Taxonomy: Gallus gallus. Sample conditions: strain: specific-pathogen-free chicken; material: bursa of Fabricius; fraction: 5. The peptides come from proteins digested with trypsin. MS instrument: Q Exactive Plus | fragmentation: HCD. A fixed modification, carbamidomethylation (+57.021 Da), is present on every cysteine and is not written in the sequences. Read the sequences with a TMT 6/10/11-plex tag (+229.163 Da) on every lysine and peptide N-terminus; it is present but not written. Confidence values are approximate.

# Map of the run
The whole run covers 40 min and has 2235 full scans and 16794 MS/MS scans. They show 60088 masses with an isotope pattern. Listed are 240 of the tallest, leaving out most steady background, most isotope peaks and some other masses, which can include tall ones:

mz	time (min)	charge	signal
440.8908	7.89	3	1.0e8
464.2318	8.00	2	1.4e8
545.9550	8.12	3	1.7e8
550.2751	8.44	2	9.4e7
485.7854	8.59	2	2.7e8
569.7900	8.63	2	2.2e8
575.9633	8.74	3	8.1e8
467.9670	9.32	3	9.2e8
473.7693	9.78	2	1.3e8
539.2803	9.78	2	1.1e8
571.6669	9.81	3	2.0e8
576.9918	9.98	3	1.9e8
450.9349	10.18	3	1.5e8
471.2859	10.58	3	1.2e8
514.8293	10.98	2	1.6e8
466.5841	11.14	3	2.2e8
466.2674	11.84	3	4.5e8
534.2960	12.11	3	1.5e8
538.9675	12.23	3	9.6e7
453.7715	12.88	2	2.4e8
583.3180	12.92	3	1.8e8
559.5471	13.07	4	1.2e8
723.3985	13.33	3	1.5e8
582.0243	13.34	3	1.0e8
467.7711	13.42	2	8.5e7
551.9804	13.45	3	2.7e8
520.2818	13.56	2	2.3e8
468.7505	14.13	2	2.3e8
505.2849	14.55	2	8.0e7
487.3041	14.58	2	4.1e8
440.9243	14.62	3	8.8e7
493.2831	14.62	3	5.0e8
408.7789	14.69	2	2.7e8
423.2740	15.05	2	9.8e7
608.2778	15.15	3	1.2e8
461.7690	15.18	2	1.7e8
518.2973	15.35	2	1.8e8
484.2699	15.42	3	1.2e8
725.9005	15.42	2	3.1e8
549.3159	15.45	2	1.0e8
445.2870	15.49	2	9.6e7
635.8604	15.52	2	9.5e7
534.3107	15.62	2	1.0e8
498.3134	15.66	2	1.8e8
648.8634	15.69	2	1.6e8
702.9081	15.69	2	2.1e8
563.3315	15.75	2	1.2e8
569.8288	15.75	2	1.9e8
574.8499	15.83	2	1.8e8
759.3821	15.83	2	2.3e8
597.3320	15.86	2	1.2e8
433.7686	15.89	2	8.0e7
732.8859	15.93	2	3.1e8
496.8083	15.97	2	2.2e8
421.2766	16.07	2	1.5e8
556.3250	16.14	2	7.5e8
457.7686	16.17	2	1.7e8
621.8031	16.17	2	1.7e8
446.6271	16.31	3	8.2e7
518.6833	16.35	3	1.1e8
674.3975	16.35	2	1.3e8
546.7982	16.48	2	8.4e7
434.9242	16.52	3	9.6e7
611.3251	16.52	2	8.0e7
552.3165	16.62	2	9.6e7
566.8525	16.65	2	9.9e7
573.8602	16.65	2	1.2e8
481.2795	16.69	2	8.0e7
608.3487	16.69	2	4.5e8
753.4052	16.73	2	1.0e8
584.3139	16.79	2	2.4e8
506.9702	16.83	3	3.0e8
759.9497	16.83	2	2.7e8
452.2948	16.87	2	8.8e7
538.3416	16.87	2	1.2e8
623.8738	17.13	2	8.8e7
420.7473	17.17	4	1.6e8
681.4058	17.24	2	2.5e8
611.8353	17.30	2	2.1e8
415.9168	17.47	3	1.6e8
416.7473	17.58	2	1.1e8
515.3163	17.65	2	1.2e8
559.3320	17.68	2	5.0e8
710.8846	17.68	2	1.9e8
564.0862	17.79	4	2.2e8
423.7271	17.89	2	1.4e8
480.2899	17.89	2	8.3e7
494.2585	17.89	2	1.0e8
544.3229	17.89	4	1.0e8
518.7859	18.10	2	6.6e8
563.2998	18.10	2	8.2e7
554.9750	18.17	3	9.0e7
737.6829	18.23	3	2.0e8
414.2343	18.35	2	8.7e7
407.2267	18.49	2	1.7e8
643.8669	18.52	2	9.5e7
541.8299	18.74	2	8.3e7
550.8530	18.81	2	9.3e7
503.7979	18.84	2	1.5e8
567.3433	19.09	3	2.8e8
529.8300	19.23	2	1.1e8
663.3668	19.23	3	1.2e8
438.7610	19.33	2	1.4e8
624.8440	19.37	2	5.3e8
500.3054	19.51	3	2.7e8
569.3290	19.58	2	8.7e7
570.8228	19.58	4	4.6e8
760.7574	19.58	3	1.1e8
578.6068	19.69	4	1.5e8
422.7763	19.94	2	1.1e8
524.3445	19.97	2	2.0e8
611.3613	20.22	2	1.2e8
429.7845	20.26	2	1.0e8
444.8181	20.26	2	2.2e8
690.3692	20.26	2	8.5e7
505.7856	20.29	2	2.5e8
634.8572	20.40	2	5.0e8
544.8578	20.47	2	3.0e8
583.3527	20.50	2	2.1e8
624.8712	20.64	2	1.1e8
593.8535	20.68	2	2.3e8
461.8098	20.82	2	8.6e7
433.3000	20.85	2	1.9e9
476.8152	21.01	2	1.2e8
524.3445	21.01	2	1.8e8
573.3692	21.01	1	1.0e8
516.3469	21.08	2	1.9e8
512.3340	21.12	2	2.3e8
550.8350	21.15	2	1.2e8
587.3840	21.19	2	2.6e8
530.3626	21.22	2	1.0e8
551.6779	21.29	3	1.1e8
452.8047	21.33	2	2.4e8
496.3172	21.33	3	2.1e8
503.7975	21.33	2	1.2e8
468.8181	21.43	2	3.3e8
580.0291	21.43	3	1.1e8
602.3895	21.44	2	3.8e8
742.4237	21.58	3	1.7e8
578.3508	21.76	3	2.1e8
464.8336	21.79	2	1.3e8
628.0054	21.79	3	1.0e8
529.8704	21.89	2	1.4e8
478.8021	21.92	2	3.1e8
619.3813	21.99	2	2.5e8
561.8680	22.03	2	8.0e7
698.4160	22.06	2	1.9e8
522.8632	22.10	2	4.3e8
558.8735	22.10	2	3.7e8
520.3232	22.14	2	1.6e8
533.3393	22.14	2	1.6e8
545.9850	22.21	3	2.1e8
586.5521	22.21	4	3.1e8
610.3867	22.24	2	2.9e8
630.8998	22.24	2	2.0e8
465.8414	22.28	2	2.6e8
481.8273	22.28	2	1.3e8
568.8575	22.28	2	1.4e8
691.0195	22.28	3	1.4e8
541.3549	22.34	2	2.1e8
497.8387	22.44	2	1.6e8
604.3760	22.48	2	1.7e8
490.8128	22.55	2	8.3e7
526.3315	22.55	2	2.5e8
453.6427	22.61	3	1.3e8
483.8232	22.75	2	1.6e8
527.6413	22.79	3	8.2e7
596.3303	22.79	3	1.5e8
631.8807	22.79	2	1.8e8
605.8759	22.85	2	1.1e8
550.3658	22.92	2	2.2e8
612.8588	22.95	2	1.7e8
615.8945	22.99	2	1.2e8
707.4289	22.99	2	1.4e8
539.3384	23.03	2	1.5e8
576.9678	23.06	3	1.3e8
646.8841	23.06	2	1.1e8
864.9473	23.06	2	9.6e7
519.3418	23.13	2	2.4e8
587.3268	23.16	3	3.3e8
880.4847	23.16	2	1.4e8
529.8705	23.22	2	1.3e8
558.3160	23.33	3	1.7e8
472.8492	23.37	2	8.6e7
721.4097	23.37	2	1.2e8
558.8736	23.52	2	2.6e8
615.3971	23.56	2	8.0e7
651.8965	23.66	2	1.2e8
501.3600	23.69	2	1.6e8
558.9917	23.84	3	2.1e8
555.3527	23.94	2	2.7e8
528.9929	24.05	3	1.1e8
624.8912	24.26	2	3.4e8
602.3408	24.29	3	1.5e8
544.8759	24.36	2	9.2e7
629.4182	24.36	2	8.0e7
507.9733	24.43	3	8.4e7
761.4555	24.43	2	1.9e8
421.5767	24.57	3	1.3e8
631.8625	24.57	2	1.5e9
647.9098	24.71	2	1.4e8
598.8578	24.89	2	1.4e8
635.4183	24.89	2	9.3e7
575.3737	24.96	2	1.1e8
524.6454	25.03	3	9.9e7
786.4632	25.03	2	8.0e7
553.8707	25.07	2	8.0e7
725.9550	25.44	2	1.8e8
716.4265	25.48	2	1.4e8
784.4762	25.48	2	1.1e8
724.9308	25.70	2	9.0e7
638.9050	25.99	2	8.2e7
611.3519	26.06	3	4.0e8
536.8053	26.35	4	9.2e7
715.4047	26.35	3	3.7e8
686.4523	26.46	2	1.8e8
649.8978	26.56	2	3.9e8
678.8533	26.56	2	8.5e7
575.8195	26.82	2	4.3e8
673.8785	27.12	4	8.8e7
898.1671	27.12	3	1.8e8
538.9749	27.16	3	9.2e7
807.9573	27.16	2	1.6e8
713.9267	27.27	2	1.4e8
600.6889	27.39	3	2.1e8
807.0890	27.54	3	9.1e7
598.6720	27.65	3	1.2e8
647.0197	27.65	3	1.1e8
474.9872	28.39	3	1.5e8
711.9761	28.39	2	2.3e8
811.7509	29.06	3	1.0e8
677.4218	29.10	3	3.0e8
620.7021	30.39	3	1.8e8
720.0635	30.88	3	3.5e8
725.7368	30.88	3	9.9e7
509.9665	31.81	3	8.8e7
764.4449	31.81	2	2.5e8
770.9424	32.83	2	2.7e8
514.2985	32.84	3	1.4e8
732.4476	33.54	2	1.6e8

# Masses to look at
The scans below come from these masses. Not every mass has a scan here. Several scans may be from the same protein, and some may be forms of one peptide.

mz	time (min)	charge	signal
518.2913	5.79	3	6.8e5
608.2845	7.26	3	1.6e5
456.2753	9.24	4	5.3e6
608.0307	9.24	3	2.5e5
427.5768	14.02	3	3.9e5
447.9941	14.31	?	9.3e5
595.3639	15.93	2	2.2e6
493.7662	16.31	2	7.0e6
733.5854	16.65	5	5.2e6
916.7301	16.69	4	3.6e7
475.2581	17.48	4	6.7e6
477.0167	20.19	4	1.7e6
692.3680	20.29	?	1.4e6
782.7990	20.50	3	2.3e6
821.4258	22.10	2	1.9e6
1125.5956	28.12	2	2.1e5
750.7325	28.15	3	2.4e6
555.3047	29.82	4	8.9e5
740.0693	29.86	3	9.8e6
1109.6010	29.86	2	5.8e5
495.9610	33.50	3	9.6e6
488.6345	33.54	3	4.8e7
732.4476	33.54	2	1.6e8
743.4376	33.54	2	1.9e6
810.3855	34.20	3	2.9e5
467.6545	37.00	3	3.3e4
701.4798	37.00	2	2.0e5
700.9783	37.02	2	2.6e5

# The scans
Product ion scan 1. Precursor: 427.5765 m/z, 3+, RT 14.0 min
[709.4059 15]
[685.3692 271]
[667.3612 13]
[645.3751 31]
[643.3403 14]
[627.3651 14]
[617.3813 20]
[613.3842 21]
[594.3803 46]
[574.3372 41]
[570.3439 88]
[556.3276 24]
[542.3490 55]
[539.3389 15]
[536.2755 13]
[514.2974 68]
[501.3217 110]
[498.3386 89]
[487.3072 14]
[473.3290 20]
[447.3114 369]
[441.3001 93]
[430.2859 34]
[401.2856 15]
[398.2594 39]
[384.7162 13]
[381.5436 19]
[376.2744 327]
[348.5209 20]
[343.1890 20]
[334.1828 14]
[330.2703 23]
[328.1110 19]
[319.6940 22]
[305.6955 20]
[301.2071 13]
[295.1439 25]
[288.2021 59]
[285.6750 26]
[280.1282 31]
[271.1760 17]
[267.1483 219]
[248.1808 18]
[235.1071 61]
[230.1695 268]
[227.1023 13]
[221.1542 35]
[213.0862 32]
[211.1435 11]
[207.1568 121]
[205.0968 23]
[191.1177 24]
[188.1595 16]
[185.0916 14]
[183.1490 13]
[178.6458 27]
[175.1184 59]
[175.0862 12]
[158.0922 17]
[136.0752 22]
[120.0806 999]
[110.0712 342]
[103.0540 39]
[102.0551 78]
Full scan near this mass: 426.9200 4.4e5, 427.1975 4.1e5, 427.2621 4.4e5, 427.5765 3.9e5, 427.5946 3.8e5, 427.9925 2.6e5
Peptide matches:
  LSAHEPELR (99%)
Peak labels:
102.0551,imm. E
110.0712,imm. H
158.0922,y(1)-NH3
175.1184,y(1)
230.1695,cleaved tag
271.1760,y(2)-NH3
288.2021,y(2)
319.6940,b(4)^2
430.2859,b(2)
473.3290,a(3)
501.3217,b(3)
514.2974,y(4)
643.3403,y(5)

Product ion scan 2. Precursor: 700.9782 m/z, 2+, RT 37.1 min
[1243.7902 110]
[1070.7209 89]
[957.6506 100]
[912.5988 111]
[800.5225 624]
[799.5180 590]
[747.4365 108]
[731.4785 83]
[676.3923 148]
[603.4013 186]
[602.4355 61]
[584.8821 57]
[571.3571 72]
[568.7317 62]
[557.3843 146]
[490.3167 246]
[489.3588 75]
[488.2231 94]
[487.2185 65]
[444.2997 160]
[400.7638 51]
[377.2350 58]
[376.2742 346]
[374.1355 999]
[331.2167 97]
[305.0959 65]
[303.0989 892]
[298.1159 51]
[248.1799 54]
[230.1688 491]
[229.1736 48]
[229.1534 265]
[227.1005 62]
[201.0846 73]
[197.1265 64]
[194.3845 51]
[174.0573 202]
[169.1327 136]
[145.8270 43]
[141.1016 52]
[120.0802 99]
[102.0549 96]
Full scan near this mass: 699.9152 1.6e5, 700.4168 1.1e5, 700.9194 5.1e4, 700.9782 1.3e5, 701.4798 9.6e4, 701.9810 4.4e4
Peptide matches:
  TLLLELLK (99%)
Peak labels:
102.0549,imm. E
230.1688,cleaved tag
331.2167,b(1)
376.2742,y(1)
444.2997,b(2)
489.3588,y(2)
557.3843,b(3)
602.4355,y(3)
731.4785,y(4)
799.5180,b(5)
912.5988,b(6)
957.6506,y(6)
1070.7209,y(7)

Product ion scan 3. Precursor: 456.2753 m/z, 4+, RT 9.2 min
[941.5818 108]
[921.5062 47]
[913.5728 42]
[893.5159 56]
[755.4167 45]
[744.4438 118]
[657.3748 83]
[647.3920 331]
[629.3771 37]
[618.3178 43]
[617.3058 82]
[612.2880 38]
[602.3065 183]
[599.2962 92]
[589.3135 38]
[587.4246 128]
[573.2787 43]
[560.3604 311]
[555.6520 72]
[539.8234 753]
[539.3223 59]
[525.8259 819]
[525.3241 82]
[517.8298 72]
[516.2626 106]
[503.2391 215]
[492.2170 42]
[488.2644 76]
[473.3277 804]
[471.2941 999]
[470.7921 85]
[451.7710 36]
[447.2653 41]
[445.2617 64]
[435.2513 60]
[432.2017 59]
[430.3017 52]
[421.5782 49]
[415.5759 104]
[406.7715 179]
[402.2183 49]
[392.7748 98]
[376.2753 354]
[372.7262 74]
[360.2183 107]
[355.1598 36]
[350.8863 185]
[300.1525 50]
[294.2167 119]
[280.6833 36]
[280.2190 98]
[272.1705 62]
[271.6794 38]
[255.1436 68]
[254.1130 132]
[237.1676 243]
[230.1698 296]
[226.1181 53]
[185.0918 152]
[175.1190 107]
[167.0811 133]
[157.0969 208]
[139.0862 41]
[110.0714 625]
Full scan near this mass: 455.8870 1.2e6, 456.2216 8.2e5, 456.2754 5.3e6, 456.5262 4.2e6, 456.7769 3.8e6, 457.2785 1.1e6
Peptide matches:
  KPQEHPSSPK (99%)
Peak labels:
110.0714,imm. H
157.0969,int PS-CO
167.0811,int PS-H2O
185.0918,int PS
226.1181,int PQ
230.1698,cleaved tag
237.1676,y(2)^2
271.6794,y(3)-H2O^2
272.1705,y(3)-NH3^2
280.6833,y(3)^2
294.2167,b(1)^2
355.1598,int PQE
360.2183,b(5)^3
372.7262,y(5)^2
376.2753,y(1)
406.7715,b(3)^2
421.5782,b(7)^3
451.7710,precursor-H2O^4
471.2941,b(4)^2
473.3277,y(2)
492.2170,int PQEH
539.8234,b(5)^2
560.3604,y(3)
587.4246,b(1)
629.3771,y(4)-H2O
647.3920,y(4)
744.4438,y(5)
941.5818,b(4)

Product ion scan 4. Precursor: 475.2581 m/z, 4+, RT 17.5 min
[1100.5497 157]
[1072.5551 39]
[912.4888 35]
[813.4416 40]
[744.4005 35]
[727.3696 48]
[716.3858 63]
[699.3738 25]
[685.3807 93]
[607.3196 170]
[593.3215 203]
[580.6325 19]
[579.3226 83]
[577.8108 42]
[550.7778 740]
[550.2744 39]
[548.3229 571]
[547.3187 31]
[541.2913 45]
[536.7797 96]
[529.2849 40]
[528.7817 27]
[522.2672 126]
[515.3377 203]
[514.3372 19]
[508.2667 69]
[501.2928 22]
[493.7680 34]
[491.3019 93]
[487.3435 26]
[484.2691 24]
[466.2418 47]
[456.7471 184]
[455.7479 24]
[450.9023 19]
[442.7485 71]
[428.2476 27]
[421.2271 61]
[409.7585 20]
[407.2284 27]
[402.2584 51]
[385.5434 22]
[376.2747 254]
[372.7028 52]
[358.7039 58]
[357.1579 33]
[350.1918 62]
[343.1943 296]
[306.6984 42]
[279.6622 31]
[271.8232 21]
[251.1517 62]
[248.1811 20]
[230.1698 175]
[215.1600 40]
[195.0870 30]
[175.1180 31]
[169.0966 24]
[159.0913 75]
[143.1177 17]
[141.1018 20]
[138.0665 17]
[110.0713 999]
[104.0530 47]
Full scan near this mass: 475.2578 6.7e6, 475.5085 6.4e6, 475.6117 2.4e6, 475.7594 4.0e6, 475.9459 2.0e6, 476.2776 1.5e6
Peptide matches:
  RDGWPAMGIHGDK (99%)
Peak labels:
104.0530,imm. M
110.0713,imm. H
141.1018,int PA-CO
159.0913,imm. W
169.0966,int PA
195.0870,int HG
230.1698,cleaved tag
251.1517,b(2)^2
279.6622,b(3)^2
343.1943,y(4)^2
357.1579,int PAMG
372.7028,b(4)^2
376.2747,y(1)
385.5434,y(9)^3
421.2271,b(5)^2
428.2476,y(6)^2
450.9023,b(10)^3
456.7471,b(6)^2
484.2691,b(2)-NH3
491.3019,y(2)
493.7680,y(7)^2
501.2928,b(2)
522.2672,b(7)^2
529.2849,y(8)^2
541.2913,b(3)-NH3
548.3229,y(3)
550.7778,b(8)^2
577.8108,y(9)^2
607.3196,b(9)^2
685.3807,y(4)
727.3696,b(4)-NH3
744.4005,b(4)
912.4888,b(6)
1072.5551,a(8)
1100.5497,b(8)

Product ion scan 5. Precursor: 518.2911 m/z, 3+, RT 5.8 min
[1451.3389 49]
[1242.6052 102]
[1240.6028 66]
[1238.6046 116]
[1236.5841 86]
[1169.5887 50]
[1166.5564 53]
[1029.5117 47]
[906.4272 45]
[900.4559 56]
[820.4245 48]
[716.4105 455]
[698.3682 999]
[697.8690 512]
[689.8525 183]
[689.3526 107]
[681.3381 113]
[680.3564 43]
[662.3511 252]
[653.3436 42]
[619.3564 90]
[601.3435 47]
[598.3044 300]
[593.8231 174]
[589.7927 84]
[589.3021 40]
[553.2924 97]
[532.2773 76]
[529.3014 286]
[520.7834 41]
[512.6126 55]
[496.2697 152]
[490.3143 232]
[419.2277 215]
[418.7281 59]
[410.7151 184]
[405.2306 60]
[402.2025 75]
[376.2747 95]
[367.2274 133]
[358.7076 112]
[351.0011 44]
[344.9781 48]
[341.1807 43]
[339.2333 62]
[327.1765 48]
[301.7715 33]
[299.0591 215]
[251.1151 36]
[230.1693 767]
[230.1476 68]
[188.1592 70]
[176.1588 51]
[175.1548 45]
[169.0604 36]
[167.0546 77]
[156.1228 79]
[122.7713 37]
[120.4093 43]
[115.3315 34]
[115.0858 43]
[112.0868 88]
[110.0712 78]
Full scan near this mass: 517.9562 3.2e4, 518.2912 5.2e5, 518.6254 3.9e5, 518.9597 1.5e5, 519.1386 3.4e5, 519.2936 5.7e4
Peptide matches:
  HEGQRPENK (99%)
Peak labels:
110.0712,imm. H
112.0868,imm. R-NH3
230.1693,cleaved tag
339.2333,a(1)
341.1807,b(4)^2
358.7076,y(4)^2
367.2274,b(1)
376.2747,y(1)
410.7151,b(5)-NH3^2
419.2277,b(5)^2
490.3143,y(2)
496.2697,b(2)
512.6126,precursor-NH3^3
520.7834,y(7)-NH3^2
529.3014,y(7)^2
532.2773,b(7)^2
553.2924,b(3)
589.3021,b(8)^2
593.8231,y(8)^2
601.3435,y(3)-H2O
619.3564,y(3)
681.3381,b(4)
716.4105,y(4)
820.4245,b(5)-NH3
1169.5887,y(8)-NH3

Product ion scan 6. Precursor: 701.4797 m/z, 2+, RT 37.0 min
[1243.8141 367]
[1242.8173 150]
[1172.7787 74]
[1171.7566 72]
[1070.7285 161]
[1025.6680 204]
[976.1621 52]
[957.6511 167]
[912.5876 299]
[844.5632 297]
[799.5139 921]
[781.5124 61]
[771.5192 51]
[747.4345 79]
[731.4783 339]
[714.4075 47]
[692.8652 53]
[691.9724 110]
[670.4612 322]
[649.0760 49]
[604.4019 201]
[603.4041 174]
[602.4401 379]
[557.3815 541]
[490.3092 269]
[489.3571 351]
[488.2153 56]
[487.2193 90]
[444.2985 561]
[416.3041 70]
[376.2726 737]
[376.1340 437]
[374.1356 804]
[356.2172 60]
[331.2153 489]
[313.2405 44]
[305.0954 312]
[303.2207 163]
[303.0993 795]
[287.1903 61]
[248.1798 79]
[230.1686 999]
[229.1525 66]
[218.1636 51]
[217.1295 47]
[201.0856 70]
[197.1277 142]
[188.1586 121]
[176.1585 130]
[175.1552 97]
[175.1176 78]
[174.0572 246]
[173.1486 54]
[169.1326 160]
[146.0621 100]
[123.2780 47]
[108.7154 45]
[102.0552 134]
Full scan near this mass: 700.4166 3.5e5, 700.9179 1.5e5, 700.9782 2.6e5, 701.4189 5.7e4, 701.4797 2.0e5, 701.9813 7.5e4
Peptide matches:
  TLLLELLK as its M+1 isotope (99%)
Peak labels:
102.0552,imm. E
230.1686,cleaved tag
303.2207,a(1)
331.2153,b(1)
356.2172,int LLE
376.2726,y(1)
416.3041,a(2)
444.2985,b(2)
489.3571,y(2)
557.3815,b(3)
602.4401,y(3)
670.4612,b(4)
691.9724,precursor-H2O^2
731.4783,y(4)
799.5139,b(5)
844.5632,y(5)
912.5876,b(6)
957.6511,y(6)
1025.6680,b(7)
1070.7285,y(7)

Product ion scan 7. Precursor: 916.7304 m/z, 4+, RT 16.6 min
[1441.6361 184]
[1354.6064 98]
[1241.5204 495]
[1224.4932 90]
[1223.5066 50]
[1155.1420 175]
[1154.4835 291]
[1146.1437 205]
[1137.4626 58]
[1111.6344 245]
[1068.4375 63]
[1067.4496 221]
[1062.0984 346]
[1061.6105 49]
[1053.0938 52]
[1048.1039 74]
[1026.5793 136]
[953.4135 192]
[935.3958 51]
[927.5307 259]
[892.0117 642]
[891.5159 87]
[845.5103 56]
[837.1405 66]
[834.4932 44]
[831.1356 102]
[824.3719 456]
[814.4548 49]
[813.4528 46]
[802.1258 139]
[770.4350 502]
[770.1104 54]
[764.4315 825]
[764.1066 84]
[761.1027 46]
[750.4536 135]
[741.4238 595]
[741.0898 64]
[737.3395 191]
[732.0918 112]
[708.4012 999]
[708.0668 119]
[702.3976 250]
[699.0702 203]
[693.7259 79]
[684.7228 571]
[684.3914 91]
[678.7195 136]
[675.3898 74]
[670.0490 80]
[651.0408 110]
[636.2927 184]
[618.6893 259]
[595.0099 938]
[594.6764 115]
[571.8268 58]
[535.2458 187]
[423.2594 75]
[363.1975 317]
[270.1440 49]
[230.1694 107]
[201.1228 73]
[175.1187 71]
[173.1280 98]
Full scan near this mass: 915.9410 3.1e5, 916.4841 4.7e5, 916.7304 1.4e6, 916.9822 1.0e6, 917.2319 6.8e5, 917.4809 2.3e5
Peptide matches:
  EEKPAEKPADAPTAVSLSSNESTTGDTSR as its M+1 isotope (99%)
Peak labels:
173.1280,int SL-CO
175.1187,y(1)
201.1228,int SL
230.1694,cleaved tag
270.1440,int APT
363.1975,y(3)
423.2594,b(3)^2
535.2458,y(5)
571.8268,b(6)^2
595.0099,b(10)^3
618.6893,b(11)^3
636.2927,y(6)
651.0408,b(12)^3
684.7228,b(13)^3
708.4012,b(14)^3
737.3395,y(7)
741.4238,b(15)^3
750.4536,b(7)^2
770.4350,b(16)^3
824.3719,y(8)
834.4932,b(9)^2
837.1405,b(18)^3
845.5103,b(3)
892.0117,b(10)^2
927.5307,b(11)^2
935.3958,y(9)-H2O
953.4135,y(9)
1026.5793,b(13)^2
1053.0938,b(14)-H2O^2
1062.0984,b(14)^2
1067.4496,y(10)
1111.6344,b(15)^2
1137.4626,y(11)-NH3
1146.1437,b(16)-H2O^2
1154.4835,y(11)
1155.1420,b(16)^2
1223.5066,y(12)-H2O
1224.4932,y(12)-NH3
1241.5204,y(12)
1354.6064,y(13)
1441.6361,y(14)

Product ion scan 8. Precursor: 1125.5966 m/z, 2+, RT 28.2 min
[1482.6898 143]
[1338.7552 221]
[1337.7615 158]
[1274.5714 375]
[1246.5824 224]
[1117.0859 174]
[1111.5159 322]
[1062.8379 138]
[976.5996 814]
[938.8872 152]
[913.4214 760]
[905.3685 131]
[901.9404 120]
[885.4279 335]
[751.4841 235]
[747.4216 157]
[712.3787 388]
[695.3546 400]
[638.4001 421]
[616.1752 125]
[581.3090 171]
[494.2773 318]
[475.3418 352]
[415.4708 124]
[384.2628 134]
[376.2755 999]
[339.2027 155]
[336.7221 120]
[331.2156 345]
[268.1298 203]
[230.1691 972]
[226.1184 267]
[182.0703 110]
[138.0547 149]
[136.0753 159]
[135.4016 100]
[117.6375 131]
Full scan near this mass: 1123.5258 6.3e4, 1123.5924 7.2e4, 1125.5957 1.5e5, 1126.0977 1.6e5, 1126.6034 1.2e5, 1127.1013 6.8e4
Peptide matches:
  TYSNW(diox)PTYPQLYVK (90%)
Peak labels:
136.0753,imm. Y
226.1184,int PQ
230.1691,cleaved tag
331.2156,b(1)
339.2027,int PQL
376.2755,y(1)
475.3418,y(2)
494.2773,b(2)
581.3090,b(3)
638.4001,y(3)
695.3546,b(4)
751.4841,y(4)
885.4279,a(5)
913.4214,b(5)
976.5996,y(6)
1111.5159,b(7)
1117.0859,precursor-NH3^2
1246.5824,a(8)
1274.5714,b(8)
1337.7615,y(9)
1338.7552,y(9) iso1
1482.6898,b(10)-NH3

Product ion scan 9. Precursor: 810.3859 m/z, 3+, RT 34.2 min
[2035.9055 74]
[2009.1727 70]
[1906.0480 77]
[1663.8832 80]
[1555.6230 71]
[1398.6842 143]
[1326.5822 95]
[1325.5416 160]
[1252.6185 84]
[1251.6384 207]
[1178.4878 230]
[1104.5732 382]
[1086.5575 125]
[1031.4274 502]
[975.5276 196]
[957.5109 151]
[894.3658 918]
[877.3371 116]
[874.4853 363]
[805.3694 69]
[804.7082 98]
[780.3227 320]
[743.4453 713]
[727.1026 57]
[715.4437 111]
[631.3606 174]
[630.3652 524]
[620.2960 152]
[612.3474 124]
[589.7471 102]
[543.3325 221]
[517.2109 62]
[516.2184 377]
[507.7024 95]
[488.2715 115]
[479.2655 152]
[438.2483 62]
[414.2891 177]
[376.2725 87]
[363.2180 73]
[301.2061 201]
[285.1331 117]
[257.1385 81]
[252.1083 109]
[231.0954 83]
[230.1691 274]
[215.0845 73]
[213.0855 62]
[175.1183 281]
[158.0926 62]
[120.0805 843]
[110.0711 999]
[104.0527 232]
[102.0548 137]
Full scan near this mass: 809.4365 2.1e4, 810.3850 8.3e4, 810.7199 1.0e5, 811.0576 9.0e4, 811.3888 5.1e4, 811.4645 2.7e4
Peptide matches:
  ALESLMTEFFHNCTTNER (99%)
Peak labels:
102.0548,imm. E
104.0527,imm. M
110.0711,imm. H
120.0805,imm. F
158.0926,y(1)-NH3
175.1183,y(1)
213.0855,int TE-H2O
230.1691,cleaved tag
231.0954,int TE
252.1083,int HN
257.1385,int FH-CO
285.1331,int FH
301.2061,b(1)
414.2891,b(2)
507.7024,y(8)-NH3^2
516.2184,y(8)^2
543.3325,b(3)
589.7471,y(9)^2
612.3474,b(4)-H2O
620.2960,y(5)
630.3652,b(4)
743.4453,b(5)
780.3227,y(6)
804.7082,precursor-NH3^3
874.4853,b(6)
877.3371,y(7)-NH3
894.3658,y(7)
957.5109,b(7)-H2O
975.5276,b(7)
1031.4274,y(8)
1086.5575,b(8)-H2O
1104.5732,b(8)
1178.4878,y(9)
1251.6384,b(9)
1325.5416,y(10)

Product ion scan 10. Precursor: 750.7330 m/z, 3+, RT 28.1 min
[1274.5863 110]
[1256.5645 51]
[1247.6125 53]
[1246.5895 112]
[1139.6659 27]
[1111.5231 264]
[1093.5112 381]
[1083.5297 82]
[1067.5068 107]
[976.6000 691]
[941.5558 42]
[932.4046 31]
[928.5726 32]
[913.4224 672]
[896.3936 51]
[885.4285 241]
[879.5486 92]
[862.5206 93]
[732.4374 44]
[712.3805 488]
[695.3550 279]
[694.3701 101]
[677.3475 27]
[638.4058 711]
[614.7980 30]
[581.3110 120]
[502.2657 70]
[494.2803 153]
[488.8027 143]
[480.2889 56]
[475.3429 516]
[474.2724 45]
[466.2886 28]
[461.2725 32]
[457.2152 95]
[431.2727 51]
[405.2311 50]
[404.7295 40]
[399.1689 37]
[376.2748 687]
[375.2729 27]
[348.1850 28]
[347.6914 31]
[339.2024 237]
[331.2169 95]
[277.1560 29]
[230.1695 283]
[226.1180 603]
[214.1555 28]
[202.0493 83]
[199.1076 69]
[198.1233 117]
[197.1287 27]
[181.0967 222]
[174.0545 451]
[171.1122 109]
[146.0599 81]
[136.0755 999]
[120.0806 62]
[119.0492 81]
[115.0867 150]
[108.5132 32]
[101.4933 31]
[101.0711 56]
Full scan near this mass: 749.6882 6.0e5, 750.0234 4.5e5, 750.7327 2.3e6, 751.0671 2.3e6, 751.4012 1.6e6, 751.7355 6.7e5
The same neutral mass as scan 8, at another charge and at about the same time. Recurring here: scan 8's b(4), b(5), b(7), b(8), y(1), y(2), y(3) and y(6).
Peptide matches:
  TYSNW(diox)PTYPQLYVK (90%)
Peak labels:
101.0711,imm. Q
136.0755,imm. Y
171.1122,int PT-CO
181.0967,int PT-H2O
198.1233,int PQ-CO
199.1076,int PT
226.1180,int PQ
230.1695,cleaved tag
277.1560,int LY
331.2169,b(1)
339.2024,int PQL
376.2748,y(1)
466.2886,a(2)
475.3429,y(2)
480.2889,y(6)-NH3^2
488.8027,y(6)^2
494.2803,b(2)
502.2657,int YPQL
581.3110,b(3)
638.4058,y(3)
677.3475,b(4)-H2O
695.3550,b(4)
862.5206,y(5)-NH3
879.5486,y(5)
885.4285,a(5)
896.3936,b(5)-NH3
913.4224,b(5)
976.6000,y(6)
1083.5297,a(7)
1093.5112,b(7)-H2O
1111.5231,b(7)
1139.6659,y(7)
1246.5895,a(8)
1256.5645,b(8)-H2O
1274.5863,b(8)

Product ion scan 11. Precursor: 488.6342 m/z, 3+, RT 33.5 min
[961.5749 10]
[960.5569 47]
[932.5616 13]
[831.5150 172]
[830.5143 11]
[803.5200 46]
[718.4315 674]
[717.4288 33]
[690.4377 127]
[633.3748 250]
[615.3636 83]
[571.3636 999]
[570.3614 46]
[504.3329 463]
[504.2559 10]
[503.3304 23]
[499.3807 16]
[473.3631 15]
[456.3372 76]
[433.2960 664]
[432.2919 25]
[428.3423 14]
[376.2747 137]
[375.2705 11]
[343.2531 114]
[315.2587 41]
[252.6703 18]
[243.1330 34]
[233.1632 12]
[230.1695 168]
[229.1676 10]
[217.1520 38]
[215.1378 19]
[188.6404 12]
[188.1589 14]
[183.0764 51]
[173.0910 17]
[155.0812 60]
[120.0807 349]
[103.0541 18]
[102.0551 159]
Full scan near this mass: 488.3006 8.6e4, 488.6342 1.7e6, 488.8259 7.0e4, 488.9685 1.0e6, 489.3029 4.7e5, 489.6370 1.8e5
Peptide matches:
  LIDFLEAGK (99%)
Peak labels:
102.0551,imm. E
120.0807,imm. F
188.6404,y(1)^2
215.1378,int LE-CO
217.1520,y(2)^2
230.1695,cleaved tag
243.1330,int LE
252.6703,y(3)^2
315.2587,a(1)
343.2531,b(1)
376.2747,y(1)
428.3423,a(2)
433.2960,y(2)
456.3372,b(2)
504.3329,y(3)
571.3636,b(3)
615.3636,y(4)-H2O
633.3748,y(4)
690.4377,a(4)
718.4315,b(4)
803.5200,a(5)
831.5150,b(5)
932.5616,a(6)
960.5569,b(6)

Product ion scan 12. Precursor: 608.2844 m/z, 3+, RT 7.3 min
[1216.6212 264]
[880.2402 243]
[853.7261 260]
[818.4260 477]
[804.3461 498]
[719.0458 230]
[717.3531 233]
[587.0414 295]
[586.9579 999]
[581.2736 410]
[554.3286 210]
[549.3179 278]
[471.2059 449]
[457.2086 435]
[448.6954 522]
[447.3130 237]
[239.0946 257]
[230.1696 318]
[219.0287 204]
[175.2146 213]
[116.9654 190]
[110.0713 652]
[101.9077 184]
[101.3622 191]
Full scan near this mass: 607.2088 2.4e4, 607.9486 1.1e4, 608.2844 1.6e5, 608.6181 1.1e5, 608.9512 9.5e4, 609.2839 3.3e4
Peptide matches:
  NEGCNHM(ox)QCAK (90%)
Peak labels:
110.0713,imm. H
230.1696,cleaved tag
447.3130,y(2)
471.2059,b(6)^2
804.3461,b(5)

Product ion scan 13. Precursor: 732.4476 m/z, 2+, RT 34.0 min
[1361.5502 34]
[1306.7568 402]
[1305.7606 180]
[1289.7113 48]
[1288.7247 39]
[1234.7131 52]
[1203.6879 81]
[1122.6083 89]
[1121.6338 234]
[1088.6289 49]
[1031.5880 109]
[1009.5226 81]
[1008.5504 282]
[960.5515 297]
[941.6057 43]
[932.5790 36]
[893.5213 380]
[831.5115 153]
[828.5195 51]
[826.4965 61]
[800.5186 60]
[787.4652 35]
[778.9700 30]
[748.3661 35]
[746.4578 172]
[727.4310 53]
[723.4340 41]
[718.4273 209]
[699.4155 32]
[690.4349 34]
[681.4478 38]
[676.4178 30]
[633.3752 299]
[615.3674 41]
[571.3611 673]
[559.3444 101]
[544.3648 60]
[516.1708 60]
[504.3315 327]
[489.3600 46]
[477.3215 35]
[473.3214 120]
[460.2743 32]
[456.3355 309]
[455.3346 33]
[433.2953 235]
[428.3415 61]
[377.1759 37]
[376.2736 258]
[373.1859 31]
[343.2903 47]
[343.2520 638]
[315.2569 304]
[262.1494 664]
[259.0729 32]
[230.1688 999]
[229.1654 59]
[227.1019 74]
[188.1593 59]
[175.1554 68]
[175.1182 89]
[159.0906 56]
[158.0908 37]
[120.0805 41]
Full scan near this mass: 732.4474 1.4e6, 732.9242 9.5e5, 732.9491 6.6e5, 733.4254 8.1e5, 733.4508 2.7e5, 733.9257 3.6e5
The same neutral mass as scan 11, at another charge. Recurring here: scan 11's b(3), b(4), b(5), b(6), y(1), y(2), y(3) and y(4).
Peptide matches:
  LIDFLEAGK (99%)
Peak labels:
120.0805,imm. F
230.1688,cleaved tag
315.2569,a(1)
343.2520,b(1)
376.2736,y(1)
428.3415,a(2)
433.2953,y(2)
456.3355,b(2)
504.3315,y(3)
571.3611,b(3)
615.3674,y(4)-H2O
633.3752,y(4)
690.4349,a(4)
718.4273,b(4)
723.4340,precursor-H2O^2
746.4578,y(5)
831.5115,b(5)
893.5213,y(6)
960.5515,b(6)
1008.5504,y(7)
1031.5880,b(7)
1121.6338,y(8)

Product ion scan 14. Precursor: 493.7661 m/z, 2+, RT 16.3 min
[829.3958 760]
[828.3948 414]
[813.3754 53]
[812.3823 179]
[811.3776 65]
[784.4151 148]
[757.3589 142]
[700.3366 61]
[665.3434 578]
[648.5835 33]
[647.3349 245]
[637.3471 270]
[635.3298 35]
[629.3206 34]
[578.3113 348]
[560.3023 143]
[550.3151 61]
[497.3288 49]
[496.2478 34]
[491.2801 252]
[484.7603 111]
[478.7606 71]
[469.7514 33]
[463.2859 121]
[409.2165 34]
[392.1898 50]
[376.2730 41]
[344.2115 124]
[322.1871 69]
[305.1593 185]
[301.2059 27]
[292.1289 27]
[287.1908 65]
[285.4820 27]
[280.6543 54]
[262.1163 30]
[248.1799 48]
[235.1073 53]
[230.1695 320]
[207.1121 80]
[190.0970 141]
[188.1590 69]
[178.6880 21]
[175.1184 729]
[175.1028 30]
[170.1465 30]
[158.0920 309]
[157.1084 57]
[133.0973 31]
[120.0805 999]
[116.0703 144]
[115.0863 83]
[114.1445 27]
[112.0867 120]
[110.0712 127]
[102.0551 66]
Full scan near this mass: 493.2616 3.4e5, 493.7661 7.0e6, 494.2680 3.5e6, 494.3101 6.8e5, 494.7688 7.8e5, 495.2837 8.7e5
Peptide matches:
  GGFSSFR (99%)
Peak labels:
112.0867,imm. R-NH3
120.0805,imm. F
157.1084,y(1)-H2O
158.0920,y(1)-NH3
175.1184,y(1)
207.1121,int FS-CO
230.1695,cleaved tag
235.1073,int FS
287.1908,b(1)
292.1289,int GFS
305.1593,y(2)-NH3
322.1871,y(2)
344.2115,b(2)
392.1898,y(3)-NH3
409.2165,y(3)
463.2859,a(3)
484.7603,precursor-H2O^2
491.2801,b(3)
496.2478,y(4)
550.3151,a(4)
560.3023,b(4)-H2O
578.3113,b(4)
637.3471,a(5)
647.3349,b(5)-H2O
665.3434,b(5)
700.3366,y(6)

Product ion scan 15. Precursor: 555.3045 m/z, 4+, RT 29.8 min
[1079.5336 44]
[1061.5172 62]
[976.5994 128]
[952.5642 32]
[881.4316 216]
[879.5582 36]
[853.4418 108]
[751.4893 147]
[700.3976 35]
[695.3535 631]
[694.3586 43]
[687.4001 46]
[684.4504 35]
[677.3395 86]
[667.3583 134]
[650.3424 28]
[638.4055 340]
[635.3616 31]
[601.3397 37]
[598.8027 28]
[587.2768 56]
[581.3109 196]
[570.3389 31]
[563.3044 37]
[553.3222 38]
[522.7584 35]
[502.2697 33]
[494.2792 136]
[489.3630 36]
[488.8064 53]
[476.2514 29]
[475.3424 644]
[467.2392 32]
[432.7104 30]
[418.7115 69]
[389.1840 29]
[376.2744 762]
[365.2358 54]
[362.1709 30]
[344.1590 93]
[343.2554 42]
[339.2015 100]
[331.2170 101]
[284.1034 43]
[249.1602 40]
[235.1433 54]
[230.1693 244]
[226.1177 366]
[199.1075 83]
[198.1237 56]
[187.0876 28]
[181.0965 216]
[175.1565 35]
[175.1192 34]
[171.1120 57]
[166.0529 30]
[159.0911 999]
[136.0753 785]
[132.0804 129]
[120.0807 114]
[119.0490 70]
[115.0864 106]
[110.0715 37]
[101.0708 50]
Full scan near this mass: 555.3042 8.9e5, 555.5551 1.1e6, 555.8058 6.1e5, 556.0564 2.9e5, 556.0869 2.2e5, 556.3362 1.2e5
Relative to scan 10, this peptide measures about 31.99 Da lighter. Shared peaks include scan 10's b(2), b(3), b(4), y(1), y(2), y(3), y(6) and y(6)^2. Moved by the same mass: scan 10's b(5) to 881.4316, b(7) to 1079.5336.
Peptide matches:
  TYSNWPTYPQLYVK (99%)
Peak labels:
101.0708,imm. Q
136.0753,imm. Y
159.0911,imm. W
171.1120,int PT-CO
181.0965,int PT-H2O
198.1237,int PQ-CO
199.1075,int PT
226.1177,int PQ
230.1693,cleaved tag
331.2170,b(1)
339.2015,int PQL
344.1590,int PTY-H2O
362.1709,int PTY
376.2744,y(1)
475.3424,y(2)
488.8064,y(6)^2
494.2792,b(2)
553.3222,a(3)
563.3044,b(3)-H2O
570.3389,y(7)^2
581.3109,b(3)
587.2768,int PTYPQ
638.4055,y(3)
667.3583,a(4)
677.3395,b(4)-H2O
695.3535,b(4)
751.4893,y(4)
853.4418,a(5)
881.4316,b(5)
976.5994,y(6)
1061.5172,b(7)-H2O
1079.5336,b(7)

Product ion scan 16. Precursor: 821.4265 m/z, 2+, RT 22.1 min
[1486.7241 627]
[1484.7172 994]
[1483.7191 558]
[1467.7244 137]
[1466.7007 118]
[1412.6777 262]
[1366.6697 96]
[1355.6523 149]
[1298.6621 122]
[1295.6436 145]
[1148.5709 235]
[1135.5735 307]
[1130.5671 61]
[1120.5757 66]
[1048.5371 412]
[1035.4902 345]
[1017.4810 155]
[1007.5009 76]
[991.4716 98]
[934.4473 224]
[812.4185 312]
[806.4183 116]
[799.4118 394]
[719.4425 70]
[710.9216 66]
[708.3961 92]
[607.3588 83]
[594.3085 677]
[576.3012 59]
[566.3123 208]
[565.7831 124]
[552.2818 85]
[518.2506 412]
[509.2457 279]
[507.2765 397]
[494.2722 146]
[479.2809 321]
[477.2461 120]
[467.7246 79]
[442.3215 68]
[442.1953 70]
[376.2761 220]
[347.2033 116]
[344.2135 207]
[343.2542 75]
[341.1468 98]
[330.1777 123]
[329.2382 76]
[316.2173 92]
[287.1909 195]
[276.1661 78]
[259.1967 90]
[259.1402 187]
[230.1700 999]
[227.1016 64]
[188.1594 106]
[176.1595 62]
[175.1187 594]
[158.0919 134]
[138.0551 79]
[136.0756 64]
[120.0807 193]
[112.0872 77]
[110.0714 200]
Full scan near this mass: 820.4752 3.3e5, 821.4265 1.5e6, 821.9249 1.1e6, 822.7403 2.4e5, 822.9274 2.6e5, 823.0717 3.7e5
Peptide matches:
  GGYSPENTIFATR (99%)
Peak labels:
112.0872,imm. R-NH3
120.0807,imm. F
136.0756,imm. Y
158.0919,y(1)-NH3
175.1187,y(1)
227.1016,int PE
230.1700,cleaved tag
259.1402,y(2)-NH3
259.1967,a(1)
276.1661,y(2)
287.1909,b(1)
316.2173,a(2)
330.1777,y(3)-NH3
341.1468,int PEN
344.2135,b(2)
347.2033,y(3)
442.1953,int PENT
477.2461,y(4)-NH3
479.2809,a(3)
494.2722,y(4)
507.2765,b(3)
566.3123,a(4)
576.3012,b(4)-H2O
594.3085,b(4)
607.3588,y(5)
708.3961,y(6)
812.4185,precursor-H2O^2
934.4473,b(7)
1007.5009,a(8)
1017.4810,b(8)-H2O
1035.4902,b(8)
1048.5371,y(9)
1120.5757,a(9)
1130.5671,b(9)-H2O
1135.5735,y(10)
1148.5709,b(9)
1295.6436,b(10)
1355.6523,y(12)
1366.6697,b(11)
1467.7244,b(12)

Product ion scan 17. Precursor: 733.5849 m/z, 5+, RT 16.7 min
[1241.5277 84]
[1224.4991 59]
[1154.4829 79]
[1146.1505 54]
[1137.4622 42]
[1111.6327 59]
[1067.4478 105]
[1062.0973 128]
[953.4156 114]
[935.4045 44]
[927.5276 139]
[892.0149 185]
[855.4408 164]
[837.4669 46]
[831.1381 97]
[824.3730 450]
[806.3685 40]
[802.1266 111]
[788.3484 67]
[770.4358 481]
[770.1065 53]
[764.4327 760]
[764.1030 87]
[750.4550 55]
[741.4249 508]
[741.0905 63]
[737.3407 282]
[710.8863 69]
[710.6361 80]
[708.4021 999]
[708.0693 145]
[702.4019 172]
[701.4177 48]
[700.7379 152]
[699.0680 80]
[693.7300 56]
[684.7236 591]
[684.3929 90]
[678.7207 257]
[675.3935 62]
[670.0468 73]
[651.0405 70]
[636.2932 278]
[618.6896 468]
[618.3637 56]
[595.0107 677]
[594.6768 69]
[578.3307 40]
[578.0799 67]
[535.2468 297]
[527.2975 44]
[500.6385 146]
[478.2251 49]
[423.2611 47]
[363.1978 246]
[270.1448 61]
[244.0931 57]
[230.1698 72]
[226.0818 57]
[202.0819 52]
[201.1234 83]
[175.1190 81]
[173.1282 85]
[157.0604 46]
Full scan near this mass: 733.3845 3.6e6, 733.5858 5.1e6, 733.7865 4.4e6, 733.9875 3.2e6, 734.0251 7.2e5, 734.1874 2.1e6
Peptide matches:
  EEKPAEKPADAPTAVSLSSNESTTGDTSR as its M+1 isotope (99%)
Peak labels:
173.1282,int SL-CO
175.1190,y(1)
201.1234,int SL
202.0819,int SN
226.0818,int NE-H2O
230.1698,cleaved tag
244.0931,int NE
270.1448,int APT
363.1978,y(3)
423.2611,b(3)^2
478.2251,y(4)
500.6385,b(7)^3
535.2468,y(5)
595.0107,b(10)^3
618.6896,b(11)^3
636.2932,y(6)
651.0405,b(12)^3
684.7236,b(13)^3
708.4021,b(14)^3
737.3407,y(7)
741.4249,b(15)^3
750.4550,b(7)^2
770.4358,b(16)^3
806.3685,y(16)^2
824.3730,y(8)
892.0149,b(10)^2
927.5276,b(11)^2
935.4045,y(9)-H2O
953.4156,y(9)
1062.0973,b(14)^2
1111.6327,b(15)^2
1137.4622,y(11)-NH3
1146.1505,b(16)-H2O^2
1154.4829,y(11)
1224.4991,y(12)-NH3
1241.5277,y(12)

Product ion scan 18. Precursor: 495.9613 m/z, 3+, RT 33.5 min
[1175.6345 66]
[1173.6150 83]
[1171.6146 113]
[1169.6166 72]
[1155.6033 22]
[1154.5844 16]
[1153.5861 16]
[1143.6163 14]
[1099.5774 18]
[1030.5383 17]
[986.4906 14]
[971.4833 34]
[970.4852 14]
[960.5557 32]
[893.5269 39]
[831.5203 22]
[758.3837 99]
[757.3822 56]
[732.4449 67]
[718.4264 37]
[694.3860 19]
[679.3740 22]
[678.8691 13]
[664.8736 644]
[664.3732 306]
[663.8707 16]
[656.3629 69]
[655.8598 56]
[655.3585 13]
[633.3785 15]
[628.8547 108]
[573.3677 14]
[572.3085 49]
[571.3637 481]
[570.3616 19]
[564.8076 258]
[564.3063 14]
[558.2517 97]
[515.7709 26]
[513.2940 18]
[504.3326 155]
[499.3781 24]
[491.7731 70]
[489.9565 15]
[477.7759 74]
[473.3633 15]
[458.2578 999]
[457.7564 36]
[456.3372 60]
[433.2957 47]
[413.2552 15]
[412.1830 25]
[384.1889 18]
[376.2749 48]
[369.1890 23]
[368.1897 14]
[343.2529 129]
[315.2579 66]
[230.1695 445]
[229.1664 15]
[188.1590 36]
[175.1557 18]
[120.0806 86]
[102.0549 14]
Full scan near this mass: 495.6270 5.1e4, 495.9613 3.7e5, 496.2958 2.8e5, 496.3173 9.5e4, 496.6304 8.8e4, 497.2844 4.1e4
Against scan 11, this peptide measures about 21.98 Da heavier. Recurring here: scan 11's b(1), b(2), b(3), b(4), b(5), y(1), y(2) and y(3). Moved by the same mass: scan 11's y(4) to 655.3585.
Peptide matches:
  LIDFLEAGK + a sodium ion in place of a proton (+21.982 Da) (site open) (90%)
Peak labels:
120.0806,imm. F
230.1695,cleaved tag
315.2579,a(1)
343.2529,b(1)
376.2749,y(1)
412.1830,int FLE(na)
433.2957,y(2)
456.3372,b(2)
458.2578,y(6)^2
489.9565,precursor-H2O^3
504.3326,y(3)
515.7709,y(7)^2
571.3637,b(3)
572.3085,y(8)^2
655.3585,y(4)
718.4264,b(4)
831.5203,b(5)
1030.5383,y(7)
1143.6163,y(8)

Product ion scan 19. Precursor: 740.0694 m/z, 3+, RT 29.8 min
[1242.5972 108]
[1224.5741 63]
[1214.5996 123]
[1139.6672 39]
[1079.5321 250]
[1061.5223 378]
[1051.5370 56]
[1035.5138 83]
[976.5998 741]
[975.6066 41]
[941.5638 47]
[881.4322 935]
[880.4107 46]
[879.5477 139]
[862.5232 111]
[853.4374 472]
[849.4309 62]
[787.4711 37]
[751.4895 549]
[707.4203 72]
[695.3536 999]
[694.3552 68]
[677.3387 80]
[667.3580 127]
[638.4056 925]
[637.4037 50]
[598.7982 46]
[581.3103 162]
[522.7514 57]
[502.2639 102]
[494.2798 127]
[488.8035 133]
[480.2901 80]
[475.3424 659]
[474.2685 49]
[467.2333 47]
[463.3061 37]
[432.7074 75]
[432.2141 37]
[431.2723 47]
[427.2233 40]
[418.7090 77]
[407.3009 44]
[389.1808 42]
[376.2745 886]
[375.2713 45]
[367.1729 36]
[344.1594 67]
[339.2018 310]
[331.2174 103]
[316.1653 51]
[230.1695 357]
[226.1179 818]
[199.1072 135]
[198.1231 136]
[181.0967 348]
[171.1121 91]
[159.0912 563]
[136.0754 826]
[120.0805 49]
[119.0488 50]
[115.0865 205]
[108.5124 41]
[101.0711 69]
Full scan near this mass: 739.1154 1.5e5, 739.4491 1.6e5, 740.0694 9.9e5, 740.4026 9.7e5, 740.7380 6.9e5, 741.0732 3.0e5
Same neutral mass as scan 15, at another charge and at about the same time. The peaks in common include that scan's b(5), b(7), y(1), y(2), y(3), y(4), y(6) and y(6)^2.
Peptide matches:
  TYSNWPTYPQLYVK (99%)
Peak labels:
101.0711,imm. Q
136.0754,imm. Y
159.0912,imm. W
171.1121,int PT-CO
181.0967,int PT-H2O
198.1231,int PQ-CO
199.1072,int PT
226.1179,int PQ
230.1695,cleaved tag
331.2174,b(1)
339.2018,int PQL
376.2745,y(1)
389.1808,int YPQ
475.3424,y(2)
480.2901,y(6)-NH3^2
488.8035,y(6)^2
494.2798,b(2)
502.2639,int YPQL
581.3103,b(3)
638.4056,y(3)
667.3580,a(4)
677.3387,b(4)-H2O
695.3536,b(4)
751.4895,y(4)
853.4374,a(5)
862.5232,y(5)-NH3
879.5477,y(5)
881.4322,b(5)
976.5998,y(6)
1051.5370,a(7)
1061.5223,b(7)-H2O
1079.5321,b(7)
1139.6672,y(7)
1214.5996,a(8)
1224.5741,b(8)-H2O
1242.5972,b(8)

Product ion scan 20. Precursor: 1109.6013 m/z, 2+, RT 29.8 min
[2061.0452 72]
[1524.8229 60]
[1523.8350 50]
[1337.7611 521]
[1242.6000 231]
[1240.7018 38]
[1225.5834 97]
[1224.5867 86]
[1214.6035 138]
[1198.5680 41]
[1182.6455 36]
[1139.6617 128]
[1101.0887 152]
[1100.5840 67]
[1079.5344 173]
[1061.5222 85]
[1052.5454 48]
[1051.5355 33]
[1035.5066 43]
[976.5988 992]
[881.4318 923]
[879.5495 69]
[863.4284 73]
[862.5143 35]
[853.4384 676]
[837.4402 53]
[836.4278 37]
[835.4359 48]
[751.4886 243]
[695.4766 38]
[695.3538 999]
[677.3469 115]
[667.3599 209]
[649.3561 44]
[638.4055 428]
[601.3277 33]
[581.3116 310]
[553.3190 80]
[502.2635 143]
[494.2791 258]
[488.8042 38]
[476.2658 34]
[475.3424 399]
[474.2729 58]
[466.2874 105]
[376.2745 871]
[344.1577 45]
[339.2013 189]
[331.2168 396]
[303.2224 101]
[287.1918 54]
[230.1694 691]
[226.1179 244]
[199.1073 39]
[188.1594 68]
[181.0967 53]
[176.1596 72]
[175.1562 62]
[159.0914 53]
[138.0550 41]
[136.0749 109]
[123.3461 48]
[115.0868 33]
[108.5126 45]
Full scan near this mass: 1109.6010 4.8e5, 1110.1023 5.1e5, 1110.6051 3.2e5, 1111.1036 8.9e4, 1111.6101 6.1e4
Same neutral mass as scan 15, in a different charge state and at about the same time. Shared peaks include that scan's b(4), b(5), b(7), y(1), y(2), y(3), y(4) and y(6).
Peptide matches:
  TYSNWPTYPQLYVK (99%)
Peak labels:
136.0749,imm. Y
159.0914,imm. W
181.0967,int PT-H2O
199.1073,int PT
226.1179,int PQ
230.1694,cleaved tag
303.2224,a(1)
331.2168,b(1)
339.2013,int PQL
376.2745,y(1)
466.2874,a(2)
475.3424,y(2)
476.2658,b(2)-H2O
494.2791,b(2)
502.2635,int YPQL
553.3190,a(3)
581.3116,b(3)
601.3277,int PQLYV
638.4055,y(3)
667.3599,a(4)
677.3469,b(4)-H2O
695.3538,b(4)
751.4886,y(4)
853.4384,a(5)
862.5143,y(5)-NH3
863.4284,b(5)-H2O
879.5495,y(5)
881.4318,b(5)
976.5988,y(6)
1051.5355,a(7)
1061.5222,b(7)-H2O
1079.5344,b(7)
1100.5840,precursor-H2O^2
1101.0887,precursor-NH3^2
1139.6617,y(7)
1214.6035,a(8)
1224.5867,b(8)-H2O
1225.5834,b(8)-H2O iso1
1240.7018,y(8)
1242.6000,b(8)
1337.7611,y(9)
1523.8350,y(10)

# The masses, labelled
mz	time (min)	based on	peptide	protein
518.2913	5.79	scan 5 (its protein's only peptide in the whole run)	HEGQRPENK	PTPN6 (rests on one peptide)
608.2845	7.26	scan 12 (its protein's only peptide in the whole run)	NEGCNHM(ox)QCAK	ANKIB1 (rests on one peptide)
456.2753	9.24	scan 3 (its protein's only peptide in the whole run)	KPQEHPSSPK	PDLIM7 (rests on one peptide)
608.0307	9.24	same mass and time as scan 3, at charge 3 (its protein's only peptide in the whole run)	KPQEHPSSPK	PDLIM7 (rests on one peptide)
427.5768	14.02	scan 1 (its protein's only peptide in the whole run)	LSAHEPELR	c-sea (rests on one peptide)
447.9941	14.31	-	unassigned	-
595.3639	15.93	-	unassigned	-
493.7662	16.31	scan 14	GGFSSFR	DDX5
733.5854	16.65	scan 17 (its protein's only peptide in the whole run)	EEKPAEKPADAPTAVSLSSNESTTGDTSR as its M+1 isotope	RAD23B (rests on one peptide)
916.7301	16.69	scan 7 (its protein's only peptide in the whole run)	EEKPAEKPADAPTAVSLSSNESTTGDTSR as its M+1 isotope	RAD23B (rests on one peptide)
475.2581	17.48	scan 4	RDGWPAMGIHGDK	DDX5
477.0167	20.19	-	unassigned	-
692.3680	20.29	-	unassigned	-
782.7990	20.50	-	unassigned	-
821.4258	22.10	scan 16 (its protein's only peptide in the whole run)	GGYSPENTIFATR	PBDC1 (rests on one peptide)
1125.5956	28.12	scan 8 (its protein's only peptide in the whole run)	TYSNW(diox)PTYPQLYVK	GLRX3 (rests on one peptide)
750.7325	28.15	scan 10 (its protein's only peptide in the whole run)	TYSNW(diox)PTYPQLYVK	GLRX3 (rests on one peptide)
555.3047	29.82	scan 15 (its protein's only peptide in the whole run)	TYSNWPTYPQLYVK	GLRX3 (rests on one peptide)
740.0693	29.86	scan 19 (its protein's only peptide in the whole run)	TYSNWPTYPQLYVK	GLRX3 (rests on one peptide)
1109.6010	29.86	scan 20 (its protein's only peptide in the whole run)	TYSNWPTYPQLYVK	GLRX3 (rests on one peptide)
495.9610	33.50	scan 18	LIDFLEAGK with a sodium ion in place of a proton (+21.982 Da); the site is not settled	DDX5
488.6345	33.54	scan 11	LIDFLEAGK	DDX5
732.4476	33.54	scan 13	LIDFLEAGK	DDX5
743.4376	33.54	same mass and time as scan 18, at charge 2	LIDFLEAGK and a sodium ion in place of a proton (+21.982 Da), position not fixed by the fragments	DDX5
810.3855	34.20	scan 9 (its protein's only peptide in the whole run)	ALESLMTEFFHNCTTNER	XPO6 (rests on one peptide)
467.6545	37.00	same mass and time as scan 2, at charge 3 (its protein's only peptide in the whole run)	TLLLELLK	ADAP2 (rests on one peptide)
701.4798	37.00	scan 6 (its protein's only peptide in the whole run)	TLLLELLK as its M+1 isotope	ADAP2 (rests on one peptide)
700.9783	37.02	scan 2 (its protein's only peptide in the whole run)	TLLLELLK	ADAP2 (rests on one peptide)

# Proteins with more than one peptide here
- Scans 4, 11, 13, 14 and 18: 3 peptides of Probable ATP-dependent RNA helicase DDX5 (DDX5, A0A3S5ZPN3). These scans cover residues 224-232, 359-371 and 493-499 of its 603 residues.